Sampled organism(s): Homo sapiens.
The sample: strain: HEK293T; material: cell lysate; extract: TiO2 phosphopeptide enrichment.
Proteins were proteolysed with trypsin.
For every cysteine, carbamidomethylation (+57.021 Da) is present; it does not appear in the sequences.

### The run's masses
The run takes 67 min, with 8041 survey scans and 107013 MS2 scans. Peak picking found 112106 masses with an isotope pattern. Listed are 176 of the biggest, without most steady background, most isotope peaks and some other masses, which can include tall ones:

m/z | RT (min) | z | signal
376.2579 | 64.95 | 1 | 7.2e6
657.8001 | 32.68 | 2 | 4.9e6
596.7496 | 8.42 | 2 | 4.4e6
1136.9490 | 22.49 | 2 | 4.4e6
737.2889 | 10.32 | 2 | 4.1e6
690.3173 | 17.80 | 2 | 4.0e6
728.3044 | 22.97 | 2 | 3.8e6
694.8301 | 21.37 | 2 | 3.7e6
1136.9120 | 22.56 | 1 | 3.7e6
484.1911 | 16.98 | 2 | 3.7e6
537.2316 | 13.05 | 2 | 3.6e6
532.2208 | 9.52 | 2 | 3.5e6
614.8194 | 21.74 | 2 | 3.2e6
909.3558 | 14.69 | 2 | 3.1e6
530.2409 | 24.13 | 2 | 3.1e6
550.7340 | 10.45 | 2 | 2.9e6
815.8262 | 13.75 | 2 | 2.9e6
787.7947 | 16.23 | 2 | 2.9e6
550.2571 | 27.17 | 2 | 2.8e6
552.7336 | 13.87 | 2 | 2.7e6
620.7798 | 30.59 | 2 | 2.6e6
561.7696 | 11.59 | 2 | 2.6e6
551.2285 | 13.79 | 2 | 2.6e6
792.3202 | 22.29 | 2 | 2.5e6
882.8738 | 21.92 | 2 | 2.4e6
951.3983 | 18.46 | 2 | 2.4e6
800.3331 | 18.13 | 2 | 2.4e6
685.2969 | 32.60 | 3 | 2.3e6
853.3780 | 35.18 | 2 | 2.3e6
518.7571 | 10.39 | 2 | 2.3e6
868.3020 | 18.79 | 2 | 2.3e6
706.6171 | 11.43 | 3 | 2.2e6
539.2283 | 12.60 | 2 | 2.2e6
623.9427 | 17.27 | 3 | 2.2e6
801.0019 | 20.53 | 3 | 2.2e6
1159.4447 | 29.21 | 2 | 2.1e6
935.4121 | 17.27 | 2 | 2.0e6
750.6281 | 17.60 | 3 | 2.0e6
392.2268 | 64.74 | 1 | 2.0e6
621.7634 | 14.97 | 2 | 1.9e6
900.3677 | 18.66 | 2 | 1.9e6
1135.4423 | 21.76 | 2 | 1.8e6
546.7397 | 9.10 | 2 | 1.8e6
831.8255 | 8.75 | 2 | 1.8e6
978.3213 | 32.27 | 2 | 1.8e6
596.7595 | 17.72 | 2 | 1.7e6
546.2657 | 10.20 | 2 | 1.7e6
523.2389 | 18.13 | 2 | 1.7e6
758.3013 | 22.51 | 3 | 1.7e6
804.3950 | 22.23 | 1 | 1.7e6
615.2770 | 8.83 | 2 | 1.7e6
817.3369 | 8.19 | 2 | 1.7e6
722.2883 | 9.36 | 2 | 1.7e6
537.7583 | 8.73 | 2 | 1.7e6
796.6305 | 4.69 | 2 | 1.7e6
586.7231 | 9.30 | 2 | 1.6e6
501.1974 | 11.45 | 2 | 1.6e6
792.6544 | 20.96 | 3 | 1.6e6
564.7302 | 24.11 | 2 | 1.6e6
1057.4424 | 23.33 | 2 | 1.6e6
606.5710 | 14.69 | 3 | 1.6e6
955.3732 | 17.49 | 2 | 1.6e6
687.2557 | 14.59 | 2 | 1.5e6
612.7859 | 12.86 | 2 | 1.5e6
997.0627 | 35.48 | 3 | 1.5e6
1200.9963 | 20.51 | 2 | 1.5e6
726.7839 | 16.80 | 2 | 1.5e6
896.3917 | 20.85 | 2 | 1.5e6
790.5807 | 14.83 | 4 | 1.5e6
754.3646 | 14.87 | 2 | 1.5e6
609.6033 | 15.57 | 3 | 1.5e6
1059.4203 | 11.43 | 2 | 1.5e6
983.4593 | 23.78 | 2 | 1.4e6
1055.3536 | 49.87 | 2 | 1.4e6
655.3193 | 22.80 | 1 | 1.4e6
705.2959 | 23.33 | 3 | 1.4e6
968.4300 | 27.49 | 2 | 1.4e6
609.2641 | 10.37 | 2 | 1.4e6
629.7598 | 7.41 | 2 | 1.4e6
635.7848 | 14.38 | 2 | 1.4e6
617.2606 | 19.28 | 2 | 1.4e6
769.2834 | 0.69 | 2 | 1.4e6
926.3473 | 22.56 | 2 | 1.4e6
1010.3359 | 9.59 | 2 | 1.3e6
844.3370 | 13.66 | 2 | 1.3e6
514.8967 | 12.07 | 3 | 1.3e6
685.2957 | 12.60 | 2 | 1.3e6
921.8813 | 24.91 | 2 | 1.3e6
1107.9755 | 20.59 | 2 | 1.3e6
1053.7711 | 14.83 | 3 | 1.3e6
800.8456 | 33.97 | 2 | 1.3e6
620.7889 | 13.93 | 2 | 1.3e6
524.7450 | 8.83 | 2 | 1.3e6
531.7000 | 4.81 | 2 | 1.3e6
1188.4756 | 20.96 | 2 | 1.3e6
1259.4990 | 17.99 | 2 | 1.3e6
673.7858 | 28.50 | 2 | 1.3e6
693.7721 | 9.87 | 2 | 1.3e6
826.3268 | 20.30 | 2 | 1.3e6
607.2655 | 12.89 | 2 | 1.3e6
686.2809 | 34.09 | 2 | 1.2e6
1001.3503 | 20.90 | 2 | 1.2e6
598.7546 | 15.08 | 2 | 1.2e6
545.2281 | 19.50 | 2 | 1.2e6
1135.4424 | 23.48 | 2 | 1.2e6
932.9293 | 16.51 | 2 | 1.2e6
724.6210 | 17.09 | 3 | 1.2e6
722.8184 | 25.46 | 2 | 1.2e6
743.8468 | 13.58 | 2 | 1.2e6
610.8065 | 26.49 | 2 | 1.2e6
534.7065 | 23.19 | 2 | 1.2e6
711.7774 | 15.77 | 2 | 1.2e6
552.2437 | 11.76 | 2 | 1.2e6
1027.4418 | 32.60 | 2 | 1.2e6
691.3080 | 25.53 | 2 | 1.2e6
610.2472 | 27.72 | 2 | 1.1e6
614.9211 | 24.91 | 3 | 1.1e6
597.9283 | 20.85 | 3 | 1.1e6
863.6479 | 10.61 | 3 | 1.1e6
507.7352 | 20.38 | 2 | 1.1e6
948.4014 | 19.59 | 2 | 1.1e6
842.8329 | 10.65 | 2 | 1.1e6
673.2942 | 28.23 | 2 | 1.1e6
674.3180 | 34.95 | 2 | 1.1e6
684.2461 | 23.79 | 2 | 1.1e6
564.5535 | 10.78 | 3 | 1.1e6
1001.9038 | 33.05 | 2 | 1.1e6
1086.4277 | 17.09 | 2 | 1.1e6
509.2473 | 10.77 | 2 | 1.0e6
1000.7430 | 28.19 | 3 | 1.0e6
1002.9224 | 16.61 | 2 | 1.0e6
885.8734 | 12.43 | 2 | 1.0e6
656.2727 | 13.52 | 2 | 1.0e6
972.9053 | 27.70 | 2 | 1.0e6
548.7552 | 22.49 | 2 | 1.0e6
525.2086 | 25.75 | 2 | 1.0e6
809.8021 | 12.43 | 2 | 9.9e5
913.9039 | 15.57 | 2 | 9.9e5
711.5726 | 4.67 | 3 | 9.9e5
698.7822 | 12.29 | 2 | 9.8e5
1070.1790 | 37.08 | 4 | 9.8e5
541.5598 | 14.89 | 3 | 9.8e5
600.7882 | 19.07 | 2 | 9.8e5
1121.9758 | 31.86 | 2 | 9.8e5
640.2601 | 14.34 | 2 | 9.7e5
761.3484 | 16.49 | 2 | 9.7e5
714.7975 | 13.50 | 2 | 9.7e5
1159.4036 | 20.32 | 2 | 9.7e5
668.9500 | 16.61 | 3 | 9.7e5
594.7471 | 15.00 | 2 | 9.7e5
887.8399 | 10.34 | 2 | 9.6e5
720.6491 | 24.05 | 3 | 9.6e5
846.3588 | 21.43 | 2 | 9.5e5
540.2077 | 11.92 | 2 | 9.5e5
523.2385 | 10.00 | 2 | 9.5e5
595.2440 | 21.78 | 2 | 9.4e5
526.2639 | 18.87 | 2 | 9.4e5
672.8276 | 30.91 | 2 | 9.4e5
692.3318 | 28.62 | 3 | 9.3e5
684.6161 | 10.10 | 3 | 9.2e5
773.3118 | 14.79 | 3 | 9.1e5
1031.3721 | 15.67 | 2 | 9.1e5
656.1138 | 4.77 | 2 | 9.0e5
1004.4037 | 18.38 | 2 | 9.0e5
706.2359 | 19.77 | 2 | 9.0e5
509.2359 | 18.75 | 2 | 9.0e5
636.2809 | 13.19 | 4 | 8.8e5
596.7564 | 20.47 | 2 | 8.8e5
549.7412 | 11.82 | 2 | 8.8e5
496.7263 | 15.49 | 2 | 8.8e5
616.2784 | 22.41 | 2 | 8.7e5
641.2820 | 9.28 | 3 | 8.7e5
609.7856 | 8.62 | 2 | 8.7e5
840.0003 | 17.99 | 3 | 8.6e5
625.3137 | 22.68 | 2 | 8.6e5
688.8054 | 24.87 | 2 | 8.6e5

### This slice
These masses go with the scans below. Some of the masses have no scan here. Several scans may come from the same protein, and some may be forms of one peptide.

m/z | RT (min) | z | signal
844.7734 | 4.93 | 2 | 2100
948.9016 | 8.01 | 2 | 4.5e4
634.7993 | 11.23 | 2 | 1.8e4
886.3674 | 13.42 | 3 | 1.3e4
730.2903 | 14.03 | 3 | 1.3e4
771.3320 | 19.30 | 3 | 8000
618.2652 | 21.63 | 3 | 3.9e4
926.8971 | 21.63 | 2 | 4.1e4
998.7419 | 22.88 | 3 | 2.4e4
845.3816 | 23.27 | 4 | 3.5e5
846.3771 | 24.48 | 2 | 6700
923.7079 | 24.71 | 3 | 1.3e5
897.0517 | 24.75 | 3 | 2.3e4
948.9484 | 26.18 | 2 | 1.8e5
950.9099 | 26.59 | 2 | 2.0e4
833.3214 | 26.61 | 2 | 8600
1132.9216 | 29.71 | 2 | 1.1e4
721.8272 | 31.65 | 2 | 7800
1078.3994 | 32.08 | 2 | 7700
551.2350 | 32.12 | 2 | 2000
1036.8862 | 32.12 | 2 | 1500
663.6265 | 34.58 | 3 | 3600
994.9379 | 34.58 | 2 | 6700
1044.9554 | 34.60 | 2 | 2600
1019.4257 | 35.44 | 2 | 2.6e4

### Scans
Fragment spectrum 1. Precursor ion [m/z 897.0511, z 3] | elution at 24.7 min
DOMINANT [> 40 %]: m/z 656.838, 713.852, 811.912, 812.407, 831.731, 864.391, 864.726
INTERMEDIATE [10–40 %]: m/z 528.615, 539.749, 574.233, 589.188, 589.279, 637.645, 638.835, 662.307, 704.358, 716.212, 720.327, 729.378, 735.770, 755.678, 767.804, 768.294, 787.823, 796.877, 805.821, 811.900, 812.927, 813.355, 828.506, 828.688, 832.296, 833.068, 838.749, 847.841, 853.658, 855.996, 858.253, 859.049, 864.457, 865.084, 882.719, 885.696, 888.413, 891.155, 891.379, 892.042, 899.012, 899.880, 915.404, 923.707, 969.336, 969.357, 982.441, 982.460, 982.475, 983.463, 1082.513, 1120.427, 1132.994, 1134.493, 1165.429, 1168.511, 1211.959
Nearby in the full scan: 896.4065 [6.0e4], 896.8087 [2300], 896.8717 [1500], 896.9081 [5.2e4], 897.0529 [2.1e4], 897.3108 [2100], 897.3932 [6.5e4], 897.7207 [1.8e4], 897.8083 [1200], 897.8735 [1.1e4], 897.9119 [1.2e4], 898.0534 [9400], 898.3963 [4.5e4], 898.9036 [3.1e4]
Proposed sequence: TRS(ph)WDSSS(ph)PVDRPEPEAASPTTR
Posterior probability: 40%
Alternatives: T(ph)RSWDSSS(ph)PVDRPEPEAASPTTR (prob. 10%)
From: Zinc finger C3HC-type protein 1 (ZC3HC1, Q86WB0), if the peptide is right
Matched peaks (first sequence):
m/z 713.852: y13++
m/z 811.912: y15++
m/z 812.407: y15++ iso1
m/z 864.391: prec-H3PO4+++
m/z 864.726: prec-H3PO4+++ iso1
m/z 891.379: prec-NH3+++
m/z 969.336: b8-H3PO4+
m/z 982.441: y18++
m/z 1132.994: y20++

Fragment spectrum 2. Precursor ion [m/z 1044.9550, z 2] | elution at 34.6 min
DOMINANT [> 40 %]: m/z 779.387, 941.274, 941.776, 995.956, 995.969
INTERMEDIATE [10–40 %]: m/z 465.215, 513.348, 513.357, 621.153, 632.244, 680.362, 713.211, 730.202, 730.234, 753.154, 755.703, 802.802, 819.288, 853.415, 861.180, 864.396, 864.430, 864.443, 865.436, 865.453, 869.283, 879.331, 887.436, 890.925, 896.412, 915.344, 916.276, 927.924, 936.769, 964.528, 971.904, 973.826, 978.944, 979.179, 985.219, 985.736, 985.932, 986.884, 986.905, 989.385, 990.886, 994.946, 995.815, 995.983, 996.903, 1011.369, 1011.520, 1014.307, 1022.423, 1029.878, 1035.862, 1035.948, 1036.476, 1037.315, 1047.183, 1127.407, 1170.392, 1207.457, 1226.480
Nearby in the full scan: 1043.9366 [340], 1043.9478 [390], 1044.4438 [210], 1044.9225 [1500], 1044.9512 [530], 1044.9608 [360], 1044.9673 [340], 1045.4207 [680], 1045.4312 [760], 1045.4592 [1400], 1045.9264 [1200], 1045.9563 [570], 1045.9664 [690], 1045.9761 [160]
Proposed sequence: S(ph)MGTGDTPGLEVPSS(ph)PLRK
Posterior probability: 55%
Alternatives: SMGTGDT(ph)PGLEVPSS(ph)PLRK (prob. 15%); S(ph)MGTGDTPGLEVPS(ph)SPLRK (prob. 15%)
From: Zinc finger C3HC-type protein 1 (ZC3HC1, Q86WB0)
Matched peaks (first sequence):
m/z 513.348: y4+
m/z 632.244: b7-H3PO4+
m/z 680.362: y5+
m/z 730.202: b7+
m/z 779.387: y14-H2O++
m/z 864.430: y7+
m/z 887.436: y17-NH3++
m/z 971.904: b18++
m/z 995.969: prec-H3PO4++
m/z 1035.948: prec-H2O++
m/z 1207.457: b12-H2O+

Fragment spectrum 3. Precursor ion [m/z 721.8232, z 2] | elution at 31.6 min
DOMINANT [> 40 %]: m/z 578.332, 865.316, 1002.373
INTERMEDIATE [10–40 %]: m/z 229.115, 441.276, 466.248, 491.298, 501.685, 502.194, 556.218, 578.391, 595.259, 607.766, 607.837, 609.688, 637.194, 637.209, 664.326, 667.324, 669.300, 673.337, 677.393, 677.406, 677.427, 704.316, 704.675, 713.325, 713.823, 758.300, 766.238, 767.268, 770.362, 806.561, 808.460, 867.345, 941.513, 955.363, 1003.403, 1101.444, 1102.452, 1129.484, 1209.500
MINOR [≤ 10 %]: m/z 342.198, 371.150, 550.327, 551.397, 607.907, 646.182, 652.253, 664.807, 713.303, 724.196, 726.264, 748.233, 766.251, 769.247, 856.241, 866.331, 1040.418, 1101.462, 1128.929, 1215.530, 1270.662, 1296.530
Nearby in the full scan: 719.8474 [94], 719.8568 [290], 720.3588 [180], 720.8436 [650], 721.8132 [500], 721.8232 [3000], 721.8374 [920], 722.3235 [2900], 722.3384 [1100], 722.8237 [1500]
Proposed sequence: DLLVHVEY(ph)CSK
Posterior probability: 99%
From: Centrosomal protein of 55 kDa (CEP55, Q53EZ4)
Matched peaks:
m/z 229.115: b2+
m/z 342.198: b3+
m/z 441.276: b4+
m/z 501.685: y7++
m/z 578.332: b5+
m/z 607.766: y9++
m/z 637.209: y4+
m/z 677.393: b6+
m/z 713.303: prec-NH3++
m/z 748.233: y5-H2O+
m/z 766.251: y5+
m/z 865.316: y6+
m/z 1002.373: y7+
m/z 1101.444: y8+
m/z 1102.452: y8+ iso1
m/z 1209.500: b9+
m/z 1296.530: b10+

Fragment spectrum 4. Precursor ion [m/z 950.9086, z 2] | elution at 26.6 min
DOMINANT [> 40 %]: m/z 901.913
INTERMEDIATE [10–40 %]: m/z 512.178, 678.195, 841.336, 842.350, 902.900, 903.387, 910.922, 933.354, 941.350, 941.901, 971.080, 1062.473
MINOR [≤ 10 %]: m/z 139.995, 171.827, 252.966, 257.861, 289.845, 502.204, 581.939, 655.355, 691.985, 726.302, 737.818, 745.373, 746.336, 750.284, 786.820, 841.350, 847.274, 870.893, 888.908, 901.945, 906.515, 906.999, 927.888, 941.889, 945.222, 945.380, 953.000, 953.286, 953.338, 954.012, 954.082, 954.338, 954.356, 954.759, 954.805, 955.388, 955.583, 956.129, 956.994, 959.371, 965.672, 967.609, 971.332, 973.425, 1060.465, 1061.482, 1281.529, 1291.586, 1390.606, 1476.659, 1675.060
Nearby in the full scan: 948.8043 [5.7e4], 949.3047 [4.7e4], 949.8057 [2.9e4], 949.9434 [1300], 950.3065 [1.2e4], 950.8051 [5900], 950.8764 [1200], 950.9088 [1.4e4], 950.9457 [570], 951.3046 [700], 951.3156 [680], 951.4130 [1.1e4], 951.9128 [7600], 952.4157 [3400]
Proposed sequence: RTS(ph)STLDSEGTFNSYR
Posterior probability: 45%
Alternatives: RT(ph)SSTLDSEGTFNSYR (prob. 30%); RTSS(ph)TLDSEGTFNSYR (prob. 10%)
From: TBC1 domain family member 5 (TBC1D5, Q92609)
Matched peaks (first sequence):
m/z 512.178: b4+
m/z 841.350: b7+
m/z 901.913: prec-H3PO4++
m/z 941.901: prec-H2O++
m/z 973.425: y8+
m/z 1060.465: y9+
m/z 1476.659: y13+

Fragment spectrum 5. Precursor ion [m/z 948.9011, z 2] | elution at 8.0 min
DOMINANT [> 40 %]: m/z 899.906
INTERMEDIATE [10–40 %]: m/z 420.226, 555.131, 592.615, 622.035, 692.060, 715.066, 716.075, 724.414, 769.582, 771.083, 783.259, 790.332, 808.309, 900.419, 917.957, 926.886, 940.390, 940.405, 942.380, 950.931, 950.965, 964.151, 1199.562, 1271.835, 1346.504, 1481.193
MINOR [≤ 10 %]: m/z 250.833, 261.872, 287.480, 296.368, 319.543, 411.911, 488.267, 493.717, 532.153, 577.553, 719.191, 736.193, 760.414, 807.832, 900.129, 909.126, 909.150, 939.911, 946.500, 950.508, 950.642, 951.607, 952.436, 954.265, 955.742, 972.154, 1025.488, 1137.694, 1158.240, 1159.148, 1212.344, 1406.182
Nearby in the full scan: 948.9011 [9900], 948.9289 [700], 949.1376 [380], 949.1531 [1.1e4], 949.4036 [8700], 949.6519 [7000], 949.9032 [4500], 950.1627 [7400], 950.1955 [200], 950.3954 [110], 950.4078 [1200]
Proposed sequence: S(ph)RTGSESSQTGTSTTSSR
Posterior probability: 30%
Alternatives: SRTGS(ph)ESSQTGTSTTSSR (prob. 15%); SRT(ph)GSESSQTGTSTTSSR (prob. 5%)
From: Eukaryotic translation initiation factor 4B (EIF4B, P23588), if the peptide is right
Matched peaks (first sequence):
m/z 899.906: prec-H3PO4++
m/z 939.911: prec-H2O++
m/z 940.390: prec-NH3++
m/z 1025.488: y10+
m/z 1199.562: y12+
m/z 1346.504: b13+

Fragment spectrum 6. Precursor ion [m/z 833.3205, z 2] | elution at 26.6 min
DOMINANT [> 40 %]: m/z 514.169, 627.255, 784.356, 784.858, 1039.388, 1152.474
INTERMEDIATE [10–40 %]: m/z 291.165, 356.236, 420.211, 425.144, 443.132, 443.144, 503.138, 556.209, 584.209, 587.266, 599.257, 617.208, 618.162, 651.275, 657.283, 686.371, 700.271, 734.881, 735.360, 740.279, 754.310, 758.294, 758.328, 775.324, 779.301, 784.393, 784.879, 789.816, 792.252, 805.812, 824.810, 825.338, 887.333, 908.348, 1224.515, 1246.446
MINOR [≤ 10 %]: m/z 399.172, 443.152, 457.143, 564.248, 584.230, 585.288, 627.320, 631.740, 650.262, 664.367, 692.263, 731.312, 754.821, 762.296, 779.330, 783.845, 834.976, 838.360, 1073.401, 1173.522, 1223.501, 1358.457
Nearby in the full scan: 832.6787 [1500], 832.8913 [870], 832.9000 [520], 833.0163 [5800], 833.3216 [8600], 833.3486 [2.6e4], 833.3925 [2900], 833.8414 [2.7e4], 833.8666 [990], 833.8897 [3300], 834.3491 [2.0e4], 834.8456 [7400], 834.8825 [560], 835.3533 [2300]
Proposed sequence: GAY(ph)AAIMEEDDEGSK
Posterior probability: 99%
From: Chromodomain-helicase-DNA-binding protein 8 (CHD8, Q9HCK8)
Matched peaks:
m/z 291.165: y3+
m/z 420.211: y4+
m/z 443.132: b4+
m/z 514.169: b5+
m/z 599.257: a6+
m/z 627.255: b6+
m/z 650.262: y6+
m/z 740.279: b7-H2O+
m/z 758.294: b7+
m/z 779.301: y7+
m/z 824.810: prec-NH3++
m/z 887.333: b8+
m/z 908.348: y8+
m/z 1039.388: y9+
m/z 1152.474: y10+
m/z 1223.501: y11+
m/z 1246.446: b11+

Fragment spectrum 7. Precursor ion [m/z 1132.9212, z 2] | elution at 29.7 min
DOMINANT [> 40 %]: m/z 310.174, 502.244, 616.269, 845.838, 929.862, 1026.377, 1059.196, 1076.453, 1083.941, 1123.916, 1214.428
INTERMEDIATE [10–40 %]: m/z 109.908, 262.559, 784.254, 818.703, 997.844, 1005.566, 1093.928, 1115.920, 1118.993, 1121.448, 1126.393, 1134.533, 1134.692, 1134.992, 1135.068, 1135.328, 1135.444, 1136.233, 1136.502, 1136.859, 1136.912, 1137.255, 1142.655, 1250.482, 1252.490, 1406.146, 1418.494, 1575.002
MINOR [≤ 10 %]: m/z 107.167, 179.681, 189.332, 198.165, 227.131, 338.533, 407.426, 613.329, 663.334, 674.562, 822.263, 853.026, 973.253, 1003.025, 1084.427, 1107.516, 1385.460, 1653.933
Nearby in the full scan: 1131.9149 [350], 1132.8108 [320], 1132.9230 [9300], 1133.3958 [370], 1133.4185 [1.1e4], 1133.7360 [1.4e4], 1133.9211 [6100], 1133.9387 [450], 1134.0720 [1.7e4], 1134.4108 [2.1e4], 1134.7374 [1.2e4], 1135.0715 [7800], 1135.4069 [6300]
Proposed sequence: TNREDCFES(ph)ESEDEFYK
Posterior probability: 60%
Alternatives: TNREDCFESES(ph)EDEFYK (prob. 25%)
From: G-protein coupled receptor-associated sorting protein 2 (GPRASP2, Q96D09)
Matched peaks (first sequence):
m/z 310.174: y2+
m/z 616.269: b5+
m/z 1083.941: prec-H3PO4++
m/z 1121.448: b9-H3PO4+
m/z 1123.916: prec-H2O++
m/z 1250.482: b10-H3PO4+

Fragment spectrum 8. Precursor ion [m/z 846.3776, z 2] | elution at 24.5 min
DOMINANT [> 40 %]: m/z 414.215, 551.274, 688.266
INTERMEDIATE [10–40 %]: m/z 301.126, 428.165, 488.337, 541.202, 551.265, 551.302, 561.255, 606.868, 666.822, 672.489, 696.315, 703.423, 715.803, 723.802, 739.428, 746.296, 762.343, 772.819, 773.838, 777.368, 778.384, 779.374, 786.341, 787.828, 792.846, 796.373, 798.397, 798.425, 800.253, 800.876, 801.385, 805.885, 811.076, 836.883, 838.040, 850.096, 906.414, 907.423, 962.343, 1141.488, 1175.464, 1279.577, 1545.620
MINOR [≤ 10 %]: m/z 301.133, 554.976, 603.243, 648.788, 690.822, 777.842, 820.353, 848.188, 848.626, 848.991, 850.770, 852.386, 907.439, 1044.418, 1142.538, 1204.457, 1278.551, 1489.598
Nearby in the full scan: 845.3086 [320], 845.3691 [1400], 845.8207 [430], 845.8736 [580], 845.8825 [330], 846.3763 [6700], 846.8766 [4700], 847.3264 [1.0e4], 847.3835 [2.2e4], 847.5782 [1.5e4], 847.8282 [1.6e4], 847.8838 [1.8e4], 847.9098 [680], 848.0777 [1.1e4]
Proposed sequence: HYLHPEEPEY(ph)LGK
Posterior probability: 99%
From: Calmodulin-regulated spectrin-associated protein 1 (CAMSAP1, Q5T5Y3)
Matched peaks:
m/z 301.133: b2+
m/z 414.215: b3+
m/z 551.274: b4+
m/z 688.266: b10++
m/z 696.315: y11++
m/z 777.368: b6+
m/z 777.842: y12++
m/z 786.341: y6+
m/z 906.414: b7+
m/z 1044.418: y8+
m/z 1141.488: y9+
m/z 1278.551: y10+
m/z 1545.620: b12+

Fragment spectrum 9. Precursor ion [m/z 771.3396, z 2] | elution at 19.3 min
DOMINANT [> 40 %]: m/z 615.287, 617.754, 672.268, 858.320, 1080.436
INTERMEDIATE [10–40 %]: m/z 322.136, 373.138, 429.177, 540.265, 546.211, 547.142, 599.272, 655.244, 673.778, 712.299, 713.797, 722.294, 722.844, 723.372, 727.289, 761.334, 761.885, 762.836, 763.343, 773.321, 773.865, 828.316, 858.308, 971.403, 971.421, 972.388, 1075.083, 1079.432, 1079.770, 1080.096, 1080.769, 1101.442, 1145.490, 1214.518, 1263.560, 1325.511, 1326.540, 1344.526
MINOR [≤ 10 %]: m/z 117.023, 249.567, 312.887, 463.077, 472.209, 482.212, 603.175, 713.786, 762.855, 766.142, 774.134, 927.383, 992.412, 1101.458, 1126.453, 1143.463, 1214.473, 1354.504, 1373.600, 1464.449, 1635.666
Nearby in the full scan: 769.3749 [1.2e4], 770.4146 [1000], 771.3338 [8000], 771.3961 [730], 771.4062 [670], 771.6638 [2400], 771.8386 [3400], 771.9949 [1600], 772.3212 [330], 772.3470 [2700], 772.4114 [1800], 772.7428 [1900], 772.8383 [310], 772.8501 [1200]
Proposed sequence: VVENEIY(ph)SESHR
Posterior probability: 99%
From: RCC1-like G exchanging factor-like protein (RCC1L, Q96I51)
Matched peaks:
m/z 373.138: ENE internal
m/z 547.142: Y(ph)SES internal
m/z 615.287: y5+
m/z 672.268: y10++
m/z 762.836: prec-NH3++
m/z 763.343: prec-NH3++ iso1
m/z 858.308: y6+
m/z 927.383: b7+
m/z 971.403: y7+
m/z 1126.453: b9-NH3+
m/z 1143.463: b9+
m/z 1214.473: y9+
m/z 1325.511: y10-H2O+

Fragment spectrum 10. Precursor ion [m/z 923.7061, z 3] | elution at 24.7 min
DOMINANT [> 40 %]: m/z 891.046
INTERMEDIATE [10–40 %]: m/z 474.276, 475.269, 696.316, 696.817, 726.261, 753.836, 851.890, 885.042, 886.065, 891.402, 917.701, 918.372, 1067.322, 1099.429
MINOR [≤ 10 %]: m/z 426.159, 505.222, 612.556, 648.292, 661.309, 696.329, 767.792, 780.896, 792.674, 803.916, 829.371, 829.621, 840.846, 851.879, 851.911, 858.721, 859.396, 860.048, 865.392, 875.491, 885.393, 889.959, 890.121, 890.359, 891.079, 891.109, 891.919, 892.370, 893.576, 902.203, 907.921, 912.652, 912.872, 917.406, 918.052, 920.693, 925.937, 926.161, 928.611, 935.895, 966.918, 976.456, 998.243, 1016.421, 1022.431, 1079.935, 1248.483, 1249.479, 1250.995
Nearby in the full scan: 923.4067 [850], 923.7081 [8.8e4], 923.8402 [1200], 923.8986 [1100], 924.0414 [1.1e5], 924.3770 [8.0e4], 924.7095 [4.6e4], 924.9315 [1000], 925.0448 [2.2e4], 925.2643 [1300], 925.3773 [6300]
Proposed sequence: TRS(ph)WDSSS(ph)PVDRPEPEAAS(ph)PTTR
Posterior probability: 50%
Alternatives: T(ph)RSWDSSS(ph)PVDRPEPEAAS(ph)PTTR (prob. 15%); TRS(ph)WDS(ph)SSPVDRPEPEAAS(ph)PTTR (prob. 10%)
From: Zinc finger C3HC-type protein 1 (ZC3HC1, Q86WB0), if the peptide is right
Matched peaks (first sequence):
m/z 474.276: y4+
m/z 505.222: y9++
m/z 696.316: y12++
m/z 696.817: y12++ iso1
m/z 726.261: b5+
m/z 753.836: y13++
m/z 767.792: b12++
m/z 851.890: y15++
m/z 891.046: prec-H3PO4+++
m/z 917.701: prec-H2O+++
m/z 1022.431: y18++
m/z 1067.322: b8+
m/z 1079.935: y19++
m/z 1099.429: b19-H3PO4++

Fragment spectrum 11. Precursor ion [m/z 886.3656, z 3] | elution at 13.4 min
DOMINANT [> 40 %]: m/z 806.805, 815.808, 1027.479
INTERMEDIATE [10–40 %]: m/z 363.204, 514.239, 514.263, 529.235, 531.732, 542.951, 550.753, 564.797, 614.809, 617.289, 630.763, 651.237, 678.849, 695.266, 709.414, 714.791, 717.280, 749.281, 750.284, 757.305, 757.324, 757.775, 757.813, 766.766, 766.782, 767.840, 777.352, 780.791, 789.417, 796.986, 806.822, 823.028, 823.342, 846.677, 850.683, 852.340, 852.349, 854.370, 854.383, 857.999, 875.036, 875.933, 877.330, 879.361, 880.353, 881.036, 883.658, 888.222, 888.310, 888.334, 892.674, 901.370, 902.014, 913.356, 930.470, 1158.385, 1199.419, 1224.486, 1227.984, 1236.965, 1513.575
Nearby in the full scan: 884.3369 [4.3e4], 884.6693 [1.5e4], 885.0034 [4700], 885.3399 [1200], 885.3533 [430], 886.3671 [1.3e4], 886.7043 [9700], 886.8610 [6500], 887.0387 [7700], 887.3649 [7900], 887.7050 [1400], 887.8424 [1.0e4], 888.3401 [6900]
Proposed sequence: GNTES(ph)KTDGDDTETVPSEQSHASGK
Posterior probability: 20%
Alternatives: GNTESKT(ph)DGDDTETVPSEQSHASGK (prob. 10%); GNTESKTDGDDTET(ph)VPSEQSHASGK (prob. 10%); GNT(ph)ESKTDGDDTETVPSEQSHASGK (prob. 10%)
From: Ribosome quality control complex subunit TCF25 (TCF25, Q9BQ70), if the peptide is right
Matched peaks (first sequence):
m/z 514.239: y10++
m/z 651.237: b12++
m/z 717.280: b14-H3PO4++
m/z 757.775: b14-NH3++
m/z 806.805: b15-H2O++
m/z 815.808: b15++
m/z 880.353: prec-H2O+++
m/z 1027.479: y10+

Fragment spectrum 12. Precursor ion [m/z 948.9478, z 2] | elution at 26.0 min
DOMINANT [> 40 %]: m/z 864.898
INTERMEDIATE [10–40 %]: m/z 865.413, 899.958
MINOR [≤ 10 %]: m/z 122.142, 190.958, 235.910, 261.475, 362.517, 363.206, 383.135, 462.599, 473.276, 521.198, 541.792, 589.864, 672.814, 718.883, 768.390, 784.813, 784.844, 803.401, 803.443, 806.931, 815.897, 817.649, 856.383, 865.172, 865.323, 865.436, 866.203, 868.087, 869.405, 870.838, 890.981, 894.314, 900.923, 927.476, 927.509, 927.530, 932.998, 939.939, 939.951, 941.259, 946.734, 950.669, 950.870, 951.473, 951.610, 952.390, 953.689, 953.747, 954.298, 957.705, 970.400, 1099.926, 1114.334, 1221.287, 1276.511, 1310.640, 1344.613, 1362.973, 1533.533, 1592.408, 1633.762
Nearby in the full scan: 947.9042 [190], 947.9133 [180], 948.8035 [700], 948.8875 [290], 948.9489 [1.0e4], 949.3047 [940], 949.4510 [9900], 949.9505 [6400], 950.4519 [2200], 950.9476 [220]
Proposed sequence: unknown

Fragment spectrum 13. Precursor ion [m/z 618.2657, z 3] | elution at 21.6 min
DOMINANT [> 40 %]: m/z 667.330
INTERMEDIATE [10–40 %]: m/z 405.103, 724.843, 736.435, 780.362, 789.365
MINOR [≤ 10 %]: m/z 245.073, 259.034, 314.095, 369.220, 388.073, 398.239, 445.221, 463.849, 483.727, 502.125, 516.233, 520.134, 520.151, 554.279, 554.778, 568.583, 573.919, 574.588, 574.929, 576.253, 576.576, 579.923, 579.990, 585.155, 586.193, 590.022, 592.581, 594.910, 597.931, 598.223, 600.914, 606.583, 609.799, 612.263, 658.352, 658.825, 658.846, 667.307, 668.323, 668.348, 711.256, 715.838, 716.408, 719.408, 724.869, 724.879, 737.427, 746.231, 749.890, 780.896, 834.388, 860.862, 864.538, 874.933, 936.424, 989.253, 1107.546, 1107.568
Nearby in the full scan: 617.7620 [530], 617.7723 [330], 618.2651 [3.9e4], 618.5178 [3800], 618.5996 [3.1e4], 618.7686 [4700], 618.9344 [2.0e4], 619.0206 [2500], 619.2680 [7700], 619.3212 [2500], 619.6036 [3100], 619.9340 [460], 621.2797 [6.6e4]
Proposed sequence: DCEDPEY(ph)KPLQGPPK
Posterior probability: 99%
From: Chromodomain-helicase-DNA-binding protein 8 (CHD8, Q9HCK8)
Matched peaks:
m/z 398.239: y4+
m/z 405.103: b3+
m/z 502.125: b4-H2O+
m/z 520.134: b4+
m/z 554.279: y9++
m/z 554.778: y9++ iso1
m/z 579.923: y14+++
m/z 585.155: DPEY(ph) internal
m/z 598.223: PEY(ph)K internal
m/z 609.799: y10-H2O++
m/z 612.263: prec-H2O+++
m/z 658.825: y11-NH3++
m/z 667.330: y11++
m/z 715.838: y12-H2O++
m/z 719.408: y7-NH3+
m/z 724.843: y12++
m/z 736.435: y7+
m/z 746.231: b6+
m/z 780.362: y13-H2O++
m/z 789.365: y13++
m/z 860.862: y14-NH3++
m/z 864.538: y8+
m/z 989.253: b7+
m/z 1107.568: y9+

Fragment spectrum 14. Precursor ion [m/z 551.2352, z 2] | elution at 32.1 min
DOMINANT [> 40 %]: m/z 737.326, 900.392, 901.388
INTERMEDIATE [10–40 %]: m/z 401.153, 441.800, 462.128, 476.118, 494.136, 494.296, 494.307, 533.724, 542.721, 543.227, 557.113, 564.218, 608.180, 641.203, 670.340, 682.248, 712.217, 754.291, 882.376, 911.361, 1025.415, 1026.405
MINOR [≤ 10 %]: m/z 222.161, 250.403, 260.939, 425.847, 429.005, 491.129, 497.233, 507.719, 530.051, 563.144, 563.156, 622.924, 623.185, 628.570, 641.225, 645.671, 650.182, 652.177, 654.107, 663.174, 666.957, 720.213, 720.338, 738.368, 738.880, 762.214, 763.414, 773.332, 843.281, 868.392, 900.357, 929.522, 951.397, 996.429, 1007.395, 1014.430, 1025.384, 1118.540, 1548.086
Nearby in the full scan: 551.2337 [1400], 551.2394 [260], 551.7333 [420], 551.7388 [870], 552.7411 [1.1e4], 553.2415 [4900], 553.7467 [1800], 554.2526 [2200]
Proposed sequence: SNYY(ph)SFIK
Posterior probability: 98%
From: Abnormal spindle-like microcephaly-associated protein (ASPM, Q8IZT6)
Matched peaks:
m/z 494.296: y4+
m/z 507.719: y7++
m/z 542.721: prec-NH3++
m/z 543.227: prec-NH3++ iso1
m/z 608.180: b4+
m/z 641.203: YY(ph)SF internal
m/z 737.326: y5+
m/z 882.376: y6-H2O+
m/z 900.392: y6+
m/z 901.388: y6+ iso1
m/z 996.429: y7-H2O+
m/z 1014.430: y7+

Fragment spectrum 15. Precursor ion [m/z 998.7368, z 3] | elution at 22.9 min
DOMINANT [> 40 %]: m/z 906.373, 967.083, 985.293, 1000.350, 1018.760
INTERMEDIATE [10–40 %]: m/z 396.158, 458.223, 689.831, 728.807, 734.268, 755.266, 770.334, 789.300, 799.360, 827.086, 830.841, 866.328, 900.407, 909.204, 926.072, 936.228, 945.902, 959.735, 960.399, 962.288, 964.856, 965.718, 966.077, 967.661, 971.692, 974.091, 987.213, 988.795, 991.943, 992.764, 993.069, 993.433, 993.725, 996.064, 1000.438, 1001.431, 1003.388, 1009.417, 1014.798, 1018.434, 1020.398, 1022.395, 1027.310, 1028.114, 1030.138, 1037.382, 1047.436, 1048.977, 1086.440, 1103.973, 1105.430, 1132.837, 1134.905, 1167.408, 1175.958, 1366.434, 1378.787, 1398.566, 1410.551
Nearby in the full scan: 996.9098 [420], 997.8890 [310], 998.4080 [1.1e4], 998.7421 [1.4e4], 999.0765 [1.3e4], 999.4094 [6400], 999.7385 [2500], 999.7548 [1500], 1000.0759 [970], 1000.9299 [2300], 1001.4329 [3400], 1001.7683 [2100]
Proposed sequence: SAGCGGGGGAGGGGGSSSGGGSPQSY(ph)EELQTQR
Posterior probability: 25%
Alternatives: SAGCGGGGGAGGGGGSSSGGGS(ph)PQSYEELQTQR (prob. 15%); SAGCGGGGGAGGGGGSSSGGGSPQS(ph)YEELQTQR (prob. 5%); S(ph)AGCGGGGGAGGGGGSSSGGGSPQSYEELQTQR (prob. 5%)
From: Twist-related protein 1 (TWIST1, Q15672), if the peptide is right
Matched peaks (first sequence):
m/z 789.300: b11+
m/z 945.902: y17++
m/z 966.077: prec-H3PO4+++
m/z 993.069: prec-NH3+++
m/z 1009.417: y19-NH3++

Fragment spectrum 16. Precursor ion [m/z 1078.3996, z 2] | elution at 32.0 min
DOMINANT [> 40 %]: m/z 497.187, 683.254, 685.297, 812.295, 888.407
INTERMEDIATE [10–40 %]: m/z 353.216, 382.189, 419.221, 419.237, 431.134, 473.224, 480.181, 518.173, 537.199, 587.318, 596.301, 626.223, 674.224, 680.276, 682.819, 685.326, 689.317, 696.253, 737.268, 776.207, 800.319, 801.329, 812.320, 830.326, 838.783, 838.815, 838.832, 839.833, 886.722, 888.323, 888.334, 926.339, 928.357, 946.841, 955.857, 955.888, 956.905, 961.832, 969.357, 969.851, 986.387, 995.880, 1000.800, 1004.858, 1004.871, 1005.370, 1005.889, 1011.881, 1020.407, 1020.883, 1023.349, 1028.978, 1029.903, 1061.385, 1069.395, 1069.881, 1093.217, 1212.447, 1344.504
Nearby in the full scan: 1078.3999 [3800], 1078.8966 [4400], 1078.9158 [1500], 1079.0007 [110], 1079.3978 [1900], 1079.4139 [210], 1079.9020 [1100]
Proposed sequence: YAALS(ph)VDGEDENEGEDYAE
Posterior probability: 98%
From: Eukaryotic translation initiation factor 4B (EIF4B, P23588)
Matched peaks:
m/z 419.237: b4+
m/z 497.187: y4+
m/z 587.318: b6-H3PO4+
m/z 626.223: y5+
m/z 683.254: y6+
m/z 685.297: b6+
m/z 800.319: b7+
m/z 812.295: y7+
m/z 888.407: b9-H3PO4+
m/z 926.339: y8+
m/z 986.387: b9+
m/z 1069.395: prec-H2O++
m/z 1069.881: prec-NH3++
m/z 1212.447: b11-H2O+
m/z 1344.504: b12+

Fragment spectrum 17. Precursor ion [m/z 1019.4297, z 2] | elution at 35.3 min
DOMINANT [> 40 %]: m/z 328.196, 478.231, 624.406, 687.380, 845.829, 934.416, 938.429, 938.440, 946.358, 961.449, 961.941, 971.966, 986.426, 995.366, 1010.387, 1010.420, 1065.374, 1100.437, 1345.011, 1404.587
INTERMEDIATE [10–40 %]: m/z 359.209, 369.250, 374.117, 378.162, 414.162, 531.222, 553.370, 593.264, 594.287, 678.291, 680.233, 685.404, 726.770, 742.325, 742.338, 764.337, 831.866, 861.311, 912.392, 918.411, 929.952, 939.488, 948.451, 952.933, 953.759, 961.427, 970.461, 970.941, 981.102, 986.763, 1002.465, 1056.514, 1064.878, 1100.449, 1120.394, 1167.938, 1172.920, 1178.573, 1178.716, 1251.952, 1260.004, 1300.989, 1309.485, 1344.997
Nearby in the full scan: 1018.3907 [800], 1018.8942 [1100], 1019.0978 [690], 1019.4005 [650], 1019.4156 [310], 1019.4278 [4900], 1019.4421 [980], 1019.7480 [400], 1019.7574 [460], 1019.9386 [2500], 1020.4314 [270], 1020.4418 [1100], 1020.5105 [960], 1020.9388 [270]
Proposed sequence: QSYVDTS(ph)PAAPVSYADMR
Posterior probability: 60%
Alternatives: QSYVDT(ph)SPAAPVSYADMR (prob. 30%)
From: Insulin receptor substrate 1 (IRS1, P35568)
Matched peaks (first sequence):
m/z 478.231: b4+
m/z 593.264: b5+
m/z 742.325: y6+
m/z 861.311: b7+
m/z 938.440: y8+
m/z 970.461: prec-H3PO4++
m/z 1002.465: b10-H3PO4+
m/z 1010.420: prec-H2O++
m/z 1100.437: b10+

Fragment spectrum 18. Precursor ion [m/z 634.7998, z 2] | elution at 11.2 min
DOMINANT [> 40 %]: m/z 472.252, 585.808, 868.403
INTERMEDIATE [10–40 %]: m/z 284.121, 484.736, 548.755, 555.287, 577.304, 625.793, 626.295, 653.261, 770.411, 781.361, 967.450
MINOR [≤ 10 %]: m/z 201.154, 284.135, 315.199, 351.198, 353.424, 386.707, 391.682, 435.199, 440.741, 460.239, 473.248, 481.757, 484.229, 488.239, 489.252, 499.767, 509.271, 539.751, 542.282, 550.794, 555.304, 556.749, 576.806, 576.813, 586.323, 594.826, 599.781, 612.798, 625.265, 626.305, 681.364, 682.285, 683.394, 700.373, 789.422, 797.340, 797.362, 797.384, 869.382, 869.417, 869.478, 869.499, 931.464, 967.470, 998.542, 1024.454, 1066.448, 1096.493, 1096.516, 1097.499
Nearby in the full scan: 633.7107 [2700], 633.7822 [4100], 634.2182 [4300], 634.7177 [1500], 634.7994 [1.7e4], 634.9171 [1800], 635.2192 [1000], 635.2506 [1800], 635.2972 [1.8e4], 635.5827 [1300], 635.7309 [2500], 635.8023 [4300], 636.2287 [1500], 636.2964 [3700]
Proposed sequence: ATEVSKT(ph)PEAR
Posterior probability: 99%
From: Melanoma-associated antigen D2 (MAGED2, Q9UNF1)
Matched peaks:
m/z 284.121: b3-H2O+
m/z 460.239: a5+
m/z 472.252: y4+
m/z 484.229: y8++
m/z 488.239: b5+
m/z 499.767: y9-H3PO4++
m/z 539.751: y9-H2O++
m/z 548.755: y9++
m/z 555.287: y5-H3PO4+
m/z 585.808: prec-H3PO4++
m/z 625.793: prec-H2O++
m/z 626.295: prec-NH3++
m/z 653.261: y5+
m/z 683.394: y6-H3PO4+
m/z 770.411: y7-H3PO4+
m/z 781.361: y6+
m/z 797.340: b7+
m/z 868.403: y7+
m/z 869.478: y8-H3PO4+
m/z 967.470: y8+
m/z 998.542: y9-H3PO4+
m/z 1096.493: y9+
m/z 1097.499: y9+ iso1

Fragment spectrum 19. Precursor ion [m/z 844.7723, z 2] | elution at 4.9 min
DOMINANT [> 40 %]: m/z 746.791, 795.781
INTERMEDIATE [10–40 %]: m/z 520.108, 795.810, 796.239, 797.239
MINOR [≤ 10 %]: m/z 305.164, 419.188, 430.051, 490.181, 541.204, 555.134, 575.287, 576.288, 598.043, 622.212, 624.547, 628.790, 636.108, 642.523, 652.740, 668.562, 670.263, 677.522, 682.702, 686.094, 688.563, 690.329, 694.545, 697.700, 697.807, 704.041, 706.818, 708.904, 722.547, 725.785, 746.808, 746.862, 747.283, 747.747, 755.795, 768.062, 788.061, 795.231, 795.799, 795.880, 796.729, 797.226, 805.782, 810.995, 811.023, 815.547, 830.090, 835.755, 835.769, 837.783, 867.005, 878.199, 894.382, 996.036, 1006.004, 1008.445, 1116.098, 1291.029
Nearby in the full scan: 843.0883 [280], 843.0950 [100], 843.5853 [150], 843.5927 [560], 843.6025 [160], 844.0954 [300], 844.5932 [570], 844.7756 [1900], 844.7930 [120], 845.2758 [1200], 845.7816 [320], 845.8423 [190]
Proposed sequence: RS(ph)PS(ph)S(ph)EDDRDER
Posterior probability: 60%
From: Katanin p80 WD40 repeat-containing subunit B1 (KATNB1, Q9BVA0), if the peptide is right
Matched peaks:
m/z 419.188: y3+
m/z 490.181: b4-H3PO4+
m/z 575.287: y4+
m/z 690.329: y5+
m/z 795.781: prec-H3PO4++
m/z 835.769: prec-H2O++

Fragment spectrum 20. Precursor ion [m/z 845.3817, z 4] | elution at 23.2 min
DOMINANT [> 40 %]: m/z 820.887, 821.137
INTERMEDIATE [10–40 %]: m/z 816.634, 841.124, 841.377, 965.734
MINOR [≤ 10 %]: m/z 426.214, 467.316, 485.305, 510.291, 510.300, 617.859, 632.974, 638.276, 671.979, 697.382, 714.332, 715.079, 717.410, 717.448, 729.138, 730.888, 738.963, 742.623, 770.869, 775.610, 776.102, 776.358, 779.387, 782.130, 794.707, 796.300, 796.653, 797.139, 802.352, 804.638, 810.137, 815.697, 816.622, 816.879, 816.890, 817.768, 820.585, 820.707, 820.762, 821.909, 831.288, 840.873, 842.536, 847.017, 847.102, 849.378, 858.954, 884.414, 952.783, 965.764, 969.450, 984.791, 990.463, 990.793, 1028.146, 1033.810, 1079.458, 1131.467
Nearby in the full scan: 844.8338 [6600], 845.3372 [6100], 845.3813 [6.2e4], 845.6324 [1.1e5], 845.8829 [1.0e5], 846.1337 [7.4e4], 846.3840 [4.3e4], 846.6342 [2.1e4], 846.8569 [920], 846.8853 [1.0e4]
Proposed sequence: S(ph)LENETLNKEEDCHS(ph)PTSKPPKPDQPLK
Posterior probability: 55%
Alternatives: SLENET(ph)LNKEEDCHS(ph)PTSKPPKPDQPLK (prob. 10%); S(ph)LENETLNKEEDCHSPTS(ph)KPPKPDQPLK (prob. 10%); S(ph)LENETLNKEEDCHSPT(ph)SKPPKPDQPLK (prob. 5%)
From: Eukaryotic translation initiation factor 4B (EIF4B, P23588), if the peptide is right
Matched peaks (first sequence):
m/z 485.305: y4+
m/z 510.300: y9++
m/z 617.859: y11++
m/z 632.974: y16+++
m/z 697.382: y6+
m/z 714.332: y18+++
m/z 820.887: prec-H3PO4++++
m/z 821.137: prec-H3PO4++++ iso1
m/z 840.873: prec-H2O++++
m/z 841.124: prec-NH3++++
m/z 841.377: prec-NH3++++ iso1
m/z 990.463: y25+++
m/z 990.793: y25+++ iso1
m/z 1131.467: b19-H3PO4++

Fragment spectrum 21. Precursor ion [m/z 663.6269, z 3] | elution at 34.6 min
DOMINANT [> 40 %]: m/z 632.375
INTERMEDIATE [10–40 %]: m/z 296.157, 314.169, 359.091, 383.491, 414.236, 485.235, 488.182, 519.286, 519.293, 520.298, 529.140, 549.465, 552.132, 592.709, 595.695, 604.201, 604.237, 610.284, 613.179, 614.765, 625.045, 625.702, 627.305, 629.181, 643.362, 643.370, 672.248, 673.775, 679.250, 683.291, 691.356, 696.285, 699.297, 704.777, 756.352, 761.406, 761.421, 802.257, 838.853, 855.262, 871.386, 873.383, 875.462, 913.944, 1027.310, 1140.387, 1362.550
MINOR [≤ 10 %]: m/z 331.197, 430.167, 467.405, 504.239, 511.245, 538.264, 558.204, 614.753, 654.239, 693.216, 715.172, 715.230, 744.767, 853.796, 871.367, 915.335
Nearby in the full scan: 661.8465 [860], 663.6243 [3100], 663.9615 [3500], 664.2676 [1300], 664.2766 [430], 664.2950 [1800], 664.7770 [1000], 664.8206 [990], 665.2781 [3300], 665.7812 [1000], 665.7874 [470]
Proposed sequence: AEIQNAEDY(ph)NEIFQPK
Posterior probability: 99%
From: Katanin p80 WD40 repeat-containing subunit B1 (KATNB1, Q9BVA0)
Matched peaks:
m/z 296.157: b3-H2O+
m/z 314.169: b3+
m/z 485.235: EIQN internal
m/z 519.293: y4+
m/z 538.264: b5-H2O+
m/z 610.284: b6-NH3+
m/z 627.305: b6+
m/z 632.375: y5+
m/z 756.352: b7+
m/z 761.421: y6+
m/z 871.386: b8+
m/z 875.462: y7+
m/z 1362.550: y10+

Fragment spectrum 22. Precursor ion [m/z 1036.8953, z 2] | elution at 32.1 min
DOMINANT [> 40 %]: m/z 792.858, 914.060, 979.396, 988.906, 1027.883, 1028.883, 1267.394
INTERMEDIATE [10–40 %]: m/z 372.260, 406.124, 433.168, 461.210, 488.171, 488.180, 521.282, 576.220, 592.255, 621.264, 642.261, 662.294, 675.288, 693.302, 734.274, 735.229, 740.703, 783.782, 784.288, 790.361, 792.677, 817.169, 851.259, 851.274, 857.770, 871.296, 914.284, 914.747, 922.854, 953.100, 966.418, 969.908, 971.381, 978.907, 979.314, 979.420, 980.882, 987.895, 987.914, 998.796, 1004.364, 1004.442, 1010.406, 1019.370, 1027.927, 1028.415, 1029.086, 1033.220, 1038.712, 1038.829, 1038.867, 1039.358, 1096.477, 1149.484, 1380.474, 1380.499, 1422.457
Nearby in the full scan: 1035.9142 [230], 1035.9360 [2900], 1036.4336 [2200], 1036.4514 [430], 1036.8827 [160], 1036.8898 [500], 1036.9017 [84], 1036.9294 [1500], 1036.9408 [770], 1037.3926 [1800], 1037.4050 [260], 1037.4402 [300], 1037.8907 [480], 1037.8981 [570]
Proposed sequence: QTGYGWICQECDSSSS(ph)K
Posterior probability: 30%
Alternatives: QTGYGWICQECDSS(ph)SSK (prob. 25%); QTGYGWICQECDSSS(ph)SK (prob. 20%); QTGYGWICQECDS(ph)SSSK (prob. 10%)
From: PHD finger protein 14 (PHF14, O94880)
Matched peaks (first sequence):
m/z 433.168: b4-NH3+
m/z 488.171: y4+
m/z 592.255: y6-H3PO4+
m/z 675.288: b6-H2O+
m/z 693.302: b6+
m/z 783.782: y12++
m/z 784.288: y12++ iso1
m/z 966.418: b8+
m/z 979.314: y8+
m/z 987.895: prec-H3PO4++
m/z 1027.883: prec-H2O++
m/z 1267.394: y10+
m/z 1380.474: y11+

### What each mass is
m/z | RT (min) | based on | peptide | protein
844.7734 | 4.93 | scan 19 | RS(ph)PS(ph)S(ph)EDDRDER (uncertain) | KATNB1, if the peptide is right
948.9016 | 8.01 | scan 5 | S(ph)RTGSESSQTGTSTTSSR (only a guess) | EIF4B, if the peptide is right
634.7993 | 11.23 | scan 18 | ATEVSKT(ph)PEAR | MAGED2
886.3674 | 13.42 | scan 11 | GNTES(ph)KTDGDDTETVPSEQSHASGK (only a guess) | TCF25, if the peptide is right
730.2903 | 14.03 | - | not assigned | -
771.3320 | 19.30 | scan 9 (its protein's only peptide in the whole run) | VVENEIY(ph)SESHR | RCC1L (rests on one peptide)
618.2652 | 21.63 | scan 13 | DCEDPEY(ph)KPLQGPPK | CHD8
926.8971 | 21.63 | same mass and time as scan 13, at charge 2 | DCEDPEY(ph)KPLQGPPK | CHD8
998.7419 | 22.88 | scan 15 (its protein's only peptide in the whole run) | SAGCGGGGGAGGGGGSSSGGGSPQSY(ph)EELQTQR (only a guess) | TWIST1, if the peptide is right (rests on one peptide)
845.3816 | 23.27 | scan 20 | S(ph)LENETLNKEEDCHS(ph)PTSKPPKPDQPLK (uncertain) | EIF4B, if the peptide is right
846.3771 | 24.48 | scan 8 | HYLHPEEPEY(ph)LGK | CAMSAP1
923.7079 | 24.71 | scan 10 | TRS(ph)WDSSS(ph)PVDRPEPEAAS(ph)PTTR (only a guess) | ZC3HC1, if the peptide is right
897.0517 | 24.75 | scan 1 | TRS(ph)WDSSS(ph)PVDRPEPEAASPTTR (only a guess) | ZC3HC1, if the peptide is right
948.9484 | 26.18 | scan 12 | not assigned | -
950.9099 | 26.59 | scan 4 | RTS(ph)STLDSEGTFNSYR (site uncertain) | TBC1D5
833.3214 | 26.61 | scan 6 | GAY(ph)AAIMEEDDEGSK | CHD8
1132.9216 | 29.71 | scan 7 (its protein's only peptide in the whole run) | TNREDCFES(ph)ESEDEFYK (site uncertain) | GPRASP2 (rests on one peptide)
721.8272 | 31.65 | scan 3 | DLLVHVEY(ph)CSK | CEP55
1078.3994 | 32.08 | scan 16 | YAALS(ph)VDGEDENEGEDYAE | EIF4B
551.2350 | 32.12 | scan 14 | SNYY(ph)SFIK | ASPM
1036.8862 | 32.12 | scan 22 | QTGYGWICQECDSSSS(ph)K (site uncertain) | PHF14
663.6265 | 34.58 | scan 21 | AEIQNAEDY(ph)NEIFQPK | KATNB1
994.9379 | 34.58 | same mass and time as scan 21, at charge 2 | AEIQNAEDY(ph)NEIFQPK | KATNB1
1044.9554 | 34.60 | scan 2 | S(ph)MGTGDTPGLEVPSS(ph)PLRK (site uncertain) | ZC3HC1
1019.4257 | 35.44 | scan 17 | QSYVDTS(ph)PAAPVSYADMR (site uncertain) | IRS1

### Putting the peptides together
- Scans 6 and 13: 2 peptides of Chromodomain-helicase-DNA-binding protein 8 (CHD8, Q9HCK8). These scans cover residues 1310-1324 and 1690-1704 of its 2581 residues.